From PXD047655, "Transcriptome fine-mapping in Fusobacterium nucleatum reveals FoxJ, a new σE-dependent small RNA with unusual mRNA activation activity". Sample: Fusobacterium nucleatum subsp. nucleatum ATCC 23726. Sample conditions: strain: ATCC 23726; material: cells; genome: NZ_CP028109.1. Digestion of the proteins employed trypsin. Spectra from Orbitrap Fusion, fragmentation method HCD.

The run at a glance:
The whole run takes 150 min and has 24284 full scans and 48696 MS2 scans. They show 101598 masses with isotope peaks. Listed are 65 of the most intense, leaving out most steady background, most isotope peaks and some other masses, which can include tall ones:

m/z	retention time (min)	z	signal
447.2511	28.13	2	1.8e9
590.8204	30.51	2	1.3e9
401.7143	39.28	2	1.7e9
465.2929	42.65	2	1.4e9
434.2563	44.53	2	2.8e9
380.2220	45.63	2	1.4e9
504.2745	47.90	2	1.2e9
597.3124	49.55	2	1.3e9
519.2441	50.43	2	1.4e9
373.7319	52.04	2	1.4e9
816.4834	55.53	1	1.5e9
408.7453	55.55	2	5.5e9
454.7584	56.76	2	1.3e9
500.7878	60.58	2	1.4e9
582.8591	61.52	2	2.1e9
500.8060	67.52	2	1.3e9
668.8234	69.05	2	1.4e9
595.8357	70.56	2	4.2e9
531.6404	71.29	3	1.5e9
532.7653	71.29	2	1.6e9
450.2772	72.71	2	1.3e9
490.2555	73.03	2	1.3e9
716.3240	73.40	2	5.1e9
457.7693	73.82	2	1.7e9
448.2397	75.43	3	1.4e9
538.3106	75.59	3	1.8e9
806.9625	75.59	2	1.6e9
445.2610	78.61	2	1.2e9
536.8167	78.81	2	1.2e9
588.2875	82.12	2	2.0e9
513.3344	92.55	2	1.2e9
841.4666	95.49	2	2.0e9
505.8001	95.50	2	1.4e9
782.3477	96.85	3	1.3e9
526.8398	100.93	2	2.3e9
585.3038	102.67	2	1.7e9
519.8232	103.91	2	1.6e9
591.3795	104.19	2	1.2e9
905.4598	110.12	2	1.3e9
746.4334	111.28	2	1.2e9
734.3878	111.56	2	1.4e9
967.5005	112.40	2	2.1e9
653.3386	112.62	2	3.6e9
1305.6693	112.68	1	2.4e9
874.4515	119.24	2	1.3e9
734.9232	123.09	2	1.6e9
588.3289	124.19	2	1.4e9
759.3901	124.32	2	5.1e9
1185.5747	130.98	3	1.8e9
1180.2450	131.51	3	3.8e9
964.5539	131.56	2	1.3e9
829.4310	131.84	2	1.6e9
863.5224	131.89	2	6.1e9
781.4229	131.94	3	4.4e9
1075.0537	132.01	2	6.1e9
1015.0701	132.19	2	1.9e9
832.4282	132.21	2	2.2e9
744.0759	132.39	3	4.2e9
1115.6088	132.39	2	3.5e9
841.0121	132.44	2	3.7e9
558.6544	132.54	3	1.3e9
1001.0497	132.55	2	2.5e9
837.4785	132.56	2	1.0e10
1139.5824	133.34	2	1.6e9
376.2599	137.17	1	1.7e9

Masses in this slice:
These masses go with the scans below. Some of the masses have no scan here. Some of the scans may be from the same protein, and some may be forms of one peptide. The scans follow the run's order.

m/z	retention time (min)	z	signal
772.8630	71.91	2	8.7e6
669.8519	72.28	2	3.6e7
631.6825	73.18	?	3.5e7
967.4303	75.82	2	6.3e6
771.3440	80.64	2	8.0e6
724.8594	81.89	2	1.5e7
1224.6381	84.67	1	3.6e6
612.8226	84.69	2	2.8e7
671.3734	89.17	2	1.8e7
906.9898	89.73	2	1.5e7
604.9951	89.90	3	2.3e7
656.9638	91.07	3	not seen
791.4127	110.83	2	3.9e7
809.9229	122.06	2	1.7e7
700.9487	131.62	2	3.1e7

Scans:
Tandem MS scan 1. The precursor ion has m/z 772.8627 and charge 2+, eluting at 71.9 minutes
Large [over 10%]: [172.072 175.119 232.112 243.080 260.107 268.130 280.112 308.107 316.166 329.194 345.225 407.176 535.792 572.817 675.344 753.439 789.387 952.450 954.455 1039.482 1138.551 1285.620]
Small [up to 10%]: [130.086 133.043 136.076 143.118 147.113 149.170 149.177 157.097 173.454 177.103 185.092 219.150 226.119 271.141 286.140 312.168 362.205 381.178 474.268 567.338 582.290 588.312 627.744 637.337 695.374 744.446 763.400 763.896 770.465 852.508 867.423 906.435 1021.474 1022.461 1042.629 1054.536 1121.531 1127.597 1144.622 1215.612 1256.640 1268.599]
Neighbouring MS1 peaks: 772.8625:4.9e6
Putative peptide: VC[+57.0215]FVSYNSNEGIR
How sure: 0.99
Protein: Formimidoylglutamase (hutG, Q8RFN0)
Assignments:
- y9+, 1039.482
- b2+, 260.107
- y11+, 1285.620
- y10+, 1138.551
- y8+, 952.450
- b3+, 407.176
- y7+, 789.387
- y1+, 175.119
- internal-C[+57.0215]F-CO, 280.112
- y3+, 345.225
- a2+, 232.112
- internal-C[+57.0215]F, 308.107
- y6+, 675.344
- y9-NH3+, 1022.461
- immonium Y, 136.076
- immonium C(cam), 133.043
- y5+, 588.312
- y10-NH3+, 1121.531
- y9-H2O+, 1021.474
- y4+, 474.268
- y11-NH3+, 1268.599
Probably mixed in: GFPSTVSGDIGYNTK, 2+, precursor 771.88. Ions: y1+ 147.113, y3+ 362.205, y5+ 582.290, y6+ 695.374, y8+ 867.423, y9+ 954.455

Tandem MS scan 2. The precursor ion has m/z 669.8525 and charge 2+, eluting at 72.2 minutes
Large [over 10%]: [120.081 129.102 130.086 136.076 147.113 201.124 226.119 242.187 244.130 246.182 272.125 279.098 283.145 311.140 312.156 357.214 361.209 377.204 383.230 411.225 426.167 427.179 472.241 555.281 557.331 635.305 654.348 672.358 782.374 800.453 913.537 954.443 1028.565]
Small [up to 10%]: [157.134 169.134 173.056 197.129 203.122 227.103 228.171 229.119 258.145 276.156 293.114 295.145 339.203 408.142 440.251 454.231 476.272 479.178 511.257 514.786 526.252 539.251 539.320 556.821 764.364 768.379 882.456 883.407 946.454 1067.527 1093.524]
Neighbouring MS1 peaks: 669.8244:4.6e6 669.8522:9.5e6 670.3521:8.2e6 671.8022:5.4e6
Putative peptide: FYDLKDPVDVK
How sure: 0.99
Protein: Formimidoylglutamase (hutG, Q8RFN0)
Assignments:
- y5+, 557.331
- immonium F, 120.081
- b3+, 426.167
- a2+, 283.145
- y1-H2O+, 129.102
- y2+, 246.182
- immonium Y, 136.076
- y1+, 147.113
- internal-DPV, 312.156
- b6+, 782.374
- y1-NH3+, 130.086
- y6+, 672.358
- b2+, 311.140
- internal-KD, 244.130
- internal-DLKD, 472.241
- y3+, 361.209
- y9+, 1028.565
- y7+, 800.453
- internal-DLK, 357.214
- internal-PVDV, 411.225
- internal-YD, 279.098
- internal-DL-CO, 201.124
- y8+, 913.537
- internal-LK, 242.187
- y6-H2O+, 654.348
- b6-H2O+, 764.364
- internal-PV, 197.129
- b9+, 1093.524
- y2-H2O+, 228.171
- a4+, 511.257
- internal-PV-CO, 169.134
- y9++, 514.786
- y5-H2O+, 539.320
- internal-DL, 229.119
- internal-KDPV, 440.251
- b4+, 539.251

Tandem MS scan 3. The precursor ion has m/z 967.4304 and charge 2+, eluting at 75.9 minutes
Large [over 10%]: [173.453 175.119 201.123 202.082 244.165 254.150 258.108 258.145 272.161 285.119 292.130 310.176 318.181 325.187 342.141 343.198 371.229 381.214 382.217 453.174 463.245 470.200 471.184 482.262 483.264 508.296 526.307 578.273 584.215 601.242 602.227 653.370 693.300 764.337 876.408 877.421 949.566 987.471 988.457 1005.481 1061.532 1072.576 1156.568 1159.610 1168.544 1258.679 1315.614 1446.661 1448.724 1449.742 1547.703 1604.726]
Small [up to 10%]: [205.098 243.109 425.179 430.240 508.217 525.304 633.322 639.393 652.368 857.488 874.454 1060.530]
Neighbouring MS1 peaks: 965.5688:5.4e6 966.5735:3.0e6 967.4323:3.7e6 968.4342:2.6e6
Putative peptide: GANSGTMFYQIADDC[+57.0215]KR
How sure: 0.99
Protein: Formimidoylglutamase (hutG, Q8RFN0)
Assignments:
- y9+, 1168.544
- y6+, 764.337
- y10+, 1315.614
- y7+, 877.421
- y4+, 578.273
- y3+, 463.245
- y8+, 1005.481
- y1+, 175.119
- y11+, 1446.661
- y5+, 693.300
- y8-NH3+, 988.457
- y13+, 1604.726
- internal-NS, 202.082
- b7-NH3+, 602.227
- y8-H2O+, 987.471
- internal-YQ, 292.130
- b6-H2O+, 470.200
- y12+, 1547.703
- b7-H2O+, 601.242
- b6-NH3+, 471.184
- b3+, 243.109

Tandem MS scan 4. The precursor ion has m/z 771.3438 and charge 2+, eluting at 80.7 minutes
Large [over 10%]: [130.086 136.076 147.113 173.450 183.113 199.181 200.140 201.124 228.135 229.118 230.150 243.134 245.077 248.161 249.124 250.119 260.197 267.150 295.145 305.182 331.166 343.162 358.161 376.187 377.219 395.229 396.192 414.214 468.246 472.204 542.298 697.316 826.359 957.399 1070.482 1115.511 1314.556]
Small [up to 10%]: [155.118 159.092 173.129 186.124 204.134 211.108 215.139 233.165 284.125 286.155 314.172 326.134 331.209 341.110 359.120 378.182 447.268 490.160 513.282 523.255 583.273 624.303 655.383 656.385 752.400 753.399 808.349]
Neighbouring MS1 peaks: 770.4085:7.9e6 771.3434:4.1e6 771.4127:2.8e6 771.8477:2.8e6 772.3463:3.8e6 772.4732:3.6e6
Putative peptide: NLDELMENDYTGK
How sure: 0.99
Protein: Formimidoylglutamase (hutG, Q8RFN0)
Assignments:
- a2+, 200.140
- b2+, 228.135
- y1+, 147.113
- y8+, 957.399
- immonium Y, 136.076
- y3+, 305.182
- y7+, 826.359
- y1-NH3+, 130.086
- y4+, 468.246
- y11+, 1314.556
- y6+, 697.316
- internal-LDE, 358.161
- b3+, 343.162
- b4+, 472.204
- y9+, 1070.482
- y2+, 204.134
- b2-NH3+, 211.108
- internal-MEND, 490.160
- y5+, 583.273
- b3-NH3+, 326.134
- internal-END-H2O, 341.110
- y2-H2O+, 186.124
- internal-END, 359.120
- y7-H2O+, 808.349

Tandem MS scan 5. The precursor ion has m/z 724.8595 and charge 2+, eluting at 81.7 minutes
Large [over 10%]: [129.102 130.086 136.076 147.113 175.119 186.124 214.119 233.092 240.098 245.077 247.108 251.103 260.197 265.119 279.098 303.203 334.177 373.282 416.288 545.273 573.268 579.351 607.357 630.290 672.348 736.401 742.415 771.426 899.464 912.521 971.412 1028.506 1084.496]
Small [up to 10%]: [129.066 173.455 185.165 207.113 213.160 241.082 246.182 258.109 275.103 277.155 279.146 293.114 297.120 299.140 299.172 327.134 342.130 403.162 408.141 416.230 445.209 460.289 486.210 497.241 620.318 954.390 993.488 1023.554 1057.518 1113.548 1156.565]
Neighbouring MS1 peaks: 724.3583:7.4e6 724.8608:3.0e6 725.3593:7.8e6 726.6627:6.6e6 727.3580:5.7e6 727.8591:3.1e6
Putative peptide: no peptide assigned
Several fragments fit a peptide of similar m/z: YDEQGIYYIGVK, 2+, precursor 724.36. Ions: y1+ 147.113, y2+ 246.182, b2+ 279.098, y3+ 303.203, b3+ 408.141, y4+ 416.288, y5+ 579.351, y6+ 742.415, y8+ 912.521

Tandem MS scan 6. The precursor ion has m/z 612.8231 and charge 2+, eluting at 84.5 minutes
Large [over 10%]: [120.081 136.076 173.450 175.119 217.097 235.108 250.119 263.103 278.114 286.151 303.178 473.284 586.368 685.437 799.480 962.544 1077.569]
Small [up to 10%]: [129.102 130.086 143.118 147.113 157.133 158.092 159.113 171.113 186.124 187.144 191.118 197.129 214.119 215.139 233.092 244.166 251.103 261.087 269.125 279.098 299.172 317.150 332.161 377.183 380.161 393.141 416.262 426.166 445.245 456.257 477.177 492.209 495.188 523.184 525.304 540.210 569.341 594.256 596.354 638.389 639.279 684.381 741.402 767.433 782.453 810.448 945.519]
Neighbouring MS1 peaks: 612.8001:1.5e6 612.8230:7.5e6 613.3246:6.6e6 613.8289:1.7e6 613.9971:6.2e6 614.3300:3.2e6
Putative peptide: FDYNVIGIQR
How sure: 0.99
Protein: Formimidoylglutamase (hutG, Q8RFN0)
Assignments:
- y5+, 586.368
- y4+, 473.284
- immonium Y, 136.076
- immonium F, 120.081
- y7+, 799.480
- y6+, 685.437
- internal-YN, 278.114
- b2+, 263.103
- y8+, 962.544
- a2+, 235.108
- y1+, 175.119
- y2-NH3+, 286.151
- y9+, 1077.569
- y2+, 303.178
- internal-YN-CO, 250.119
- internal-DYN, 393.141
- b4+, 540.210
- y4-NH3+, 456.257
- internal-YNV, 377.183
- internal-NV, 214.119
- y7-NH3+, 782.453
- b3+, 426.166
- internal-DY-CO, 251.103
- internal-NV-CO, 186.124
- y8-NH3+, 945.519
- internal-DY, 279.098
- y3+, 416.262
- y5-NH3+, 569.341
- b4-NH3+, 523.184
- b5+, 639.279
- internal-DYNV, 492.209
- y1-NH3+, 158.092
- internal-GIQ, 299.172
- internal-IG-CO, 143.118
- internal-IG, 171.113

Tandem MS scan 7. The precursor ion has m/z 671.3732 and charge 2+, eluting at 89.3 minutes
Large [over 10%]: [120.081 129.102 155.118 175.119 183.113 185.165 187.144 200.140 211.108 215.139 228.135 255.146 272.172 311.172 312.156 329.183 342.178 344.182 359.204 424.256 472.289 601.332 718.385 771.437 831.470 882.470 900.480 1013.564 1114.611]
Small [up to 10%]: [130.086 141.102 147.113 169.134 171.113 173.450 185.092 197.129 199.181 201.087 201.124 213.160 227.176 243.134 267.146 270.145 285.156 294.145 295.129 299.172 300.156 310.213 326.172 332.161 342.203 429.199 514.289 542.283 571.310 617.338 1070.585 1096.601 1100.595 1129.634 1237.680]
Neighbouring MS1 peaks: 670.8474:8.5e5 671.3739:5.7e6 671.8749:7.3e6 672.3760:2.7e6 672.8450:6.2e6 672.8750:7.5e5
Putative peptide: NLTLEVAEISPR
How sure: 0.99
Protein: Formimidoylglutamase (hutG, Q8RFN0)
Assignments:
- a2+, 200.140
- y8+, 900.480
- y10+, 1114.611
- y9+, 1013.564
- y7+, 771.437
- b3-H2O+, 311.172
- b2+, 228.135
- y4+, 472.289
- y5+, 601.332
- internal-LT-CO, 187.144
- internal-LT, 215.139
- y3+, 359.204
- y2-NH3+, 255.146
- internal-IS-H2O, 183.113
- b3+, 329.183
- y2+, 272.172
- y1+, 175.119
- b2-NH3+, 211.108
- internal-TLE, 344.182
- y8-H2O+, 882.470
- y3-NH3+, 342.178
- b4-H2O+, 424.256
- b3-NH3+, 312.156
- internal-LE, 243.134
- internal-LT-H2O, 197.129
- internal-IS, 201.124
- internal-EVA, 300.156
- b10+, 1070.585
- y10-H2O+, 1096.601
- internal-SP, 185.092
- b5+, 571.310
- internal-AE, 201.087
- internal-EVAE, 429.199
- internal-TLE-H2O, 326.172
- internal-VA, 171.113
- internal-LEV, 342.203

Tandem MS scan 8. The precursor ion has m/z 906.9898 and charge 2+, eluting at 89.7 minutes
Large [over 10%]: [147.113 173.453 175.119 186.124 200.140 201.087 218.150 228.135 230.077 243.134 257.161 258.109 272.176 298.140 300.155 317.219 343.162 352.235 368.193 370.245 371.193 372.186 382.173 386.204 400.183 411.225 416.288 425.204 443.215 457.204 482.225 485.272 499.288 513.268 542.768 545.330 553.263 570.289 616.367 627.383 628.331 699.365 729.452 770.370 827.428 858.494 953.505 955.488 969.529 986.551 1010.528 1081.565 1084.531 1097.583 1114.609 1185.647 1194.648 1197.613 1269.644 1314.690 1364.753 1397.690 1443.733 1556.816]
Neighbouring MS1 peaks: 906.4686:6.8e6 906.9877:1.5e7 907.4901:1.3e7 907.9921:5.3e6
Putative peptide: AGKLEEAQQELAEVVAK
How sure: 0.99
Protein: Formimidoylglutamase (hutG, Q8RFN0)
Assignments:
- b4+, 370.245
- y2+, 218.150
- b4-H2O+, 352.235
- y3+, 317.219
- y1+, 147.113
- internal-GK, 186.124
- b3+, 257.161
- y4+, 416.288
- b5+, 499.288
- y11+, 1185.647
- y6+, 616.367
- b6+, 628.331
- y12+, 1314.690
- y13+, 1443.733
- b7+, 699.365
- y5+, 545.330
- y7+, 729.452
- b13+, 1397.690
- b10+, 1084.531
- internal-LE, 243.134
- y10+, 1114.609
- b8+, 827.428
- y8+, 858.494
- internal-EA, 201.087
- y9+, 986.551
- internal-QEL, 371.193
- b10++, 542.768
- b11+, 1197.613
- internal-QE, 258.109
- y2-H2O+, 200.140
- b9+, 955.488
- y14+, 1556.816
- internal-LEEA, 443.215
- y9-NH3+, 969.529
- internal-AEV, 300.155
- y10-NH3+, 1097.583
- internal-EAQQ, 457.204

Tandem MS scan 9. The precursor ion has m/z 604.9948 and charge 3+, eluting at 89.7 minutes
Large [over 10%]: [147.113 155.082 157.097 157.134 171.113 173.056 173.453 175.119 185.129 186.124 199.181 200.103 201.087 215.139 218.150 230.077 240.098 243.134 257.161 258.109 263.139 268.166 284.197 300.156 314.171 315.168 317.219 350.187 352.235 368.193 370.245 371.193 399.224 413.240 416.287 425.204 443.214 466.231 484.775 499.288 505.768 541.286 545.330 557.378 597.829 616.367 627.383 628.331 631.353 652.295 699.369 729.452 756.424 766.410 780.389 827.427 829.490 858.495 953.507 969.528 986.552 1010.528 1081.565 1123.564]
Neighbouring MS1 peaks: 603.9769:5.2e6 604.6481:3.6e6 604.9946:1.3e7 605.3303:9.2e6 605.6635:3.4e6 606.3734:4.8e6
The same neutral mass as scan 8, in a different charge state and at about the same time. Recurring here: that scan's y2+, y3+, y4+, y5+, y6+, y7+, y8+ and y9+.
Putative peptide: AGKLEEAQQELAEVVAK
How sure: 0.99
Protein: Formimidoylglutamase (hutG, Q8RFN0)
Assignments:
- y6+, 616.367
- y7+, 729.452
- b6+, 628.331
- y2+, 218.150
- b7+, 699.369
- y8+, 858.495
- y3+, 317.219
- y4+, 416.287
- y5+, 545.330
- internal-AEV, 300.156
- b5+, 499.288
- y1+, 147.113
- b4+, 370.245
- internal-ELA, 314.171
- b8+, 827.427
- internal-LEEA, 443.214
- y9-NH3+, 969.528
- internal-LAEV, 413.240
- b4-H2O+, 352.235
- y9+, 986.552
- b3+, 257.161
- y9-H2O++, 484.775
- b7++, 350.187
- internal-QEL, 371.193
- internal-AEVV, 399.224
Probably mixed in: VGEGPFVTEIKGEFGDK, 3+, precursor 603.64. Ions: b2+ 157.097, y4+ 466.231, y6+ 652.295, y7+ 780.389, y10+ 1123.564

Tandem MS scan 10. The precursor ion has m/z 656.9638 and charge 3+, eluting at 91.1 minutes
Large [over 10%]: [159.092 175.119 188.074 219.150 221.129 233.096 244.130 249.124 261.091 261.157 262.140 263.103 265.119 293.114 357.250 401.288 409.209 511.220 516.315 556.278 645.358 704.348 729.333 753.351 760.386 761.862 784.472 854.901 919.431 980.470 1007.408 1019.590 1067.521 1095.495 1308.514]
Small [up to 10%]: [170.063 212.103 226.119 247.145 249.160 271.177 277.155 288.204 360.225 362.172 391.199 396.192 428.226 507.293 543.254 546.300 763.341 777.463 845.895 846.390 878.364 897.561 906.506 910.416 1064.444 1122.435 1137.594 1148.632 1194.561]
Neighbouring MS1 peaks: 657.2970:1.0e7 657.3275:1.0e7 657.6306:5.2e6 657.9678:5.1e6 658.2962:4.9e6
Putative peptide: MEWN[+0.9840]GRVDGYDEDILR
How sure: 0.99
Protein: Formimidoylglutamase (hutG, Q8RFN0)
Assignments:
- y12++, 704.348
- y14++, 854.901
- y13++, 761.862
- a2+, 233.096
- y3+, 401.288
- immonium W, 159.092
- y8+, 980.470
- y5+, 645.358
- y1+, 175.119
- y15++, 919.431
- b2+, 261.091
- y4+, 516.315
- y9+, 1095.495
- y6+, 760.386
- y13-NH3++, 753.351
- y14-NH3++, 846.390
- internal-N[+0.9840]GRV, 428.226
- y10+, 1194.561
- y14-H2O++, 845.895
- y2-NH3+, 271.177
- y2+, 288.204
- y15-H2O++, 910.416

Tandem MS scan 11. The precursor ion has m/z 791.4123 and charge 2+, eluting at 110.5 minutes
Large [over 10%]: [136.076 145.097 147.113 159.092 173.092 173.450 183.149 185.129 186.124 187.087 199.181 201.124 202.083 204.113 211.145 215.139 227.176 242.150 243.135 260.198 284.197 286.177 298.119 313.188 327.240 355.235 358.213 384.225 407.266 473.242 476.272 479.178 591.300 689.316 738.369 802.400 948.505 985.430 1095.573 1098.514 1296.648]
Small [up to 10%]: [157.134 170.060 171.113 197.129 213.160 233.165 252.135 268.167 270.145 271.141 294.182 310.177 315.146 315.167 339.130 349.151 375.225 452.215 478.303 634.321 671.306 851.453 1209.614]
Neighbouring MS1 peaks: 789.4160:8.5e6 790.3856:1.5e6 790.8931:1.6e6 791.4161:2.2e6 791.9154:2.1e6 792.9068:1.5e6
Putative peptide: TALSNFPIFDTDIK
How sure: 0.99
Protein: Formimidoylglutamase (hutG, Q8RFN0)
Assignments:
- y8+, 948.505
- b2+, 173.092
- internal-PIFDTD, 689.316
- a2+, 145.097
- y6+, 738.369
- y2+, 260.198
- y4+, 476.272
- internal-PIFD, 473.242
- y1+, 147.113
- y9+, 1095.573
- y5+, 591.300
- internal-FDTD, 479.178
- y11+, 1296.648
- b3+, 286.177
- internal-FPI, 358.213
- b3-H2O+, 268.167
- internal-LSN, 315.167
- y7+, 851.453
- internal-SNF, 349.151
- y10+, 1209.614
- b6+, 634.321
- y3+, 375.225

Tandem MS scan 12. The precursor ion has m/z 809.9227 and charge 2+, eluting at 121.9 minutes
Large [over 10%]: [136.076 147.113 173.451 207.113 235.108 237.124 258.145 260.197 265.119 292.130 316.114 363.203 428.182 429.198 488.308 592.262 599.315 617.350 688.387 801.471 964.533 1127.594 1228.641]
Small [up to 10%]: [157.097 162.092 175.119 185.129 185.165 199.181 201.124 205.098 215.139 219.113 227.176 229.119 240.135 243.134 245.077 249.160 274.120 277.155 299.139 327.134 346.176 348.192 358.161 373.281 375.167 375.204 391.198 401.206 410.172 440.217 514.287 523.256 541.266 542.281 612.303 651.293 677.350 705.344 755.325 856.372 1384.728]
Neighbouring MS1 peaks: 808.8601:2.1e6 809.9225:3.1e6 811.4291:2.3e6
Putative peptide: SFGVTYYLAEDILK
How sure: 0.99
Protein: Formimidoylglutamase (hutG, Q8RFN0)
Assignments:
- a2+, 207.113
- b3+, 292.130
- b2+, 235.108
- internal-LAED, 429.198
- y6+, 688.387
- y8+, 964.533
- y7+, 801.471
- y10+, 1228.641
- immonium Y, 136.076
- internal-TYY, 428.182
- a4+, 363.203
- y2+, 260.197
- internal-TY, 265.119
- y4+, 488.308
- internal-GVT, 258.145
- y5+, 617.350
- internal-AED, 316.114
- internal-TY-CO, 237.124
- y9+, 1127.594
- y1+, 147.113
- internal-VT, 201.124
- internal-GVT-H2O, 240.135
- internal-IL-CO, 199.181
- y3+, 373.281
- internal-YL, 277.155
- internal-YY, 327.134
- internal-IL, 227.176
- internal-YL-CO, 249.160
- internal-YLA, 348.192
- internal-EDI, 358.161
- internal-TYY-H2O, 410.172
- internal-YYL, 440.217
- internal-DI, 229.119
- internal-YY-CO, 299.139
- internal-LA, 185.129
- internal-FG, 205.098
- y12+, 1384.728
- internal-ED, 245.077
- b3-H2O+, 274.120
- internal-TYYL, 541.266
- internal-GV, 157.097
- b4+, 391.198

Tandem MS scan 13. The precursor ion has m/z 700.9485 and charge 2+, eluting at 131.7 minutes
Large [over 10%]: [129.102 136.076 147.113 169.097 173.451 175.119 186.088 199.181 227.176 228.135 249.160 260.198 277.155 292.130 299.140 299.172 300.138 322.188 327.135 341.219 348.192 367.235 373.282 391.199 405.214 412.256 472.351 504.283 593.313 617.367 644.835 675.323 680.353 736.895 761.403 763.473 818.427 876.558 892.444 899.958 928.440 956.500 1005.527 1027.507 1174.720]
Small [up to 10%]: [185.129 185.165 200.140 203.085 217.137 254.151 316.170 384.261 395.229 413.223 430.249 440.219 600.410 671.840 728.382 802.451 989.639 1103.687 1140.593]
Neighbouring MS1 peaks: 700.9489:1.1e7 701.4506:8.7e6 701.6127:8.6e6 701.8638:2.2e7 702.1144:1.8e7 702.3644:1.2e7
Putative peptide: LIANLIYQVILK
How sure: 0.99
Protein: Formimidoylglutamase (hutG, Q8RFN0)
Assignments:
- immonium Y, 136.076
- a2+, 199.181
- b2+, 227.176
- internal-IAN, 299.172
- y6+, 763.473
- y1-H2O+, 129.102
- y7+, 876.558
- internal-NLIY, 504.283
- internal-YQV, 391.199
- b4+, 412.256
- internal-IYQ, 405.214
- internal-NLI, 341.219
- y2+, 260.198
- y10+, 1174.720
- y1+, 147.113
- y3+, 373.282
- y4+, 472.351
- b4-NH3+, 395.229
- y8+, 989.639
- y5+, 600.410
- a4+, 384.261
- y9+, 1103.687

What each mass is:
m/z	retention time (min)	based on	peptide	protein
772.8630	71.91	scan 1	VC[+57.0215]FVSYNSNEGIR	hutG
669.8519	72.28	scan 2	FYDLKDPVDVK	hutG
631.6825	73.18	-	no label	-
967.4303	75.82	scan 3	GANSGTMFYQIADDC[+57.0215]KR	hutG
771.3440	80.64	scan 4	NLDELMENDYTGK	hutG
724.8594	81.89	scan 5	no label	-
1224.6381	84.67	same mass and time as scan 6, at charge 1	FDYNVIGIQR	hutG
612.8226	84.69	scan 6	FDYNVIGIQR	hutG
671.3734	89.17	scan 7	NLTLEVAEISPR	hutG
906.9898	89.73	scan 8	AGKLEEAQQELAEVVAK	hutG
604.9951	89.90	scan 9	AGKLEEAQQELAEVVAK	hutG
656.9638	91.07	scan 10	MEWN[+0.9840]GRVDGYDEDILR	hutG
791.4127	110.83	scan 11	TALSNFPIFDTDIK	hutG
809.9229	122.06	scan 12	SFGVTYYLAEDILK	hutG
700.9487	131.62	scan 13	LIANLIYQVILK	hutG

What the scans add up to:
- Scans 1, 2, 3, 4, 6, 7, 8, 9, 10, 11, 12 and 13: 11 peptides of Formimidoylglutamase (hutG, Q8RFN0). These scans cover residues 1-16, 25-37, 39-51, 68-109, 164-180, 185-194, 207-220, 279-290 and 300-311 of its 318 residues.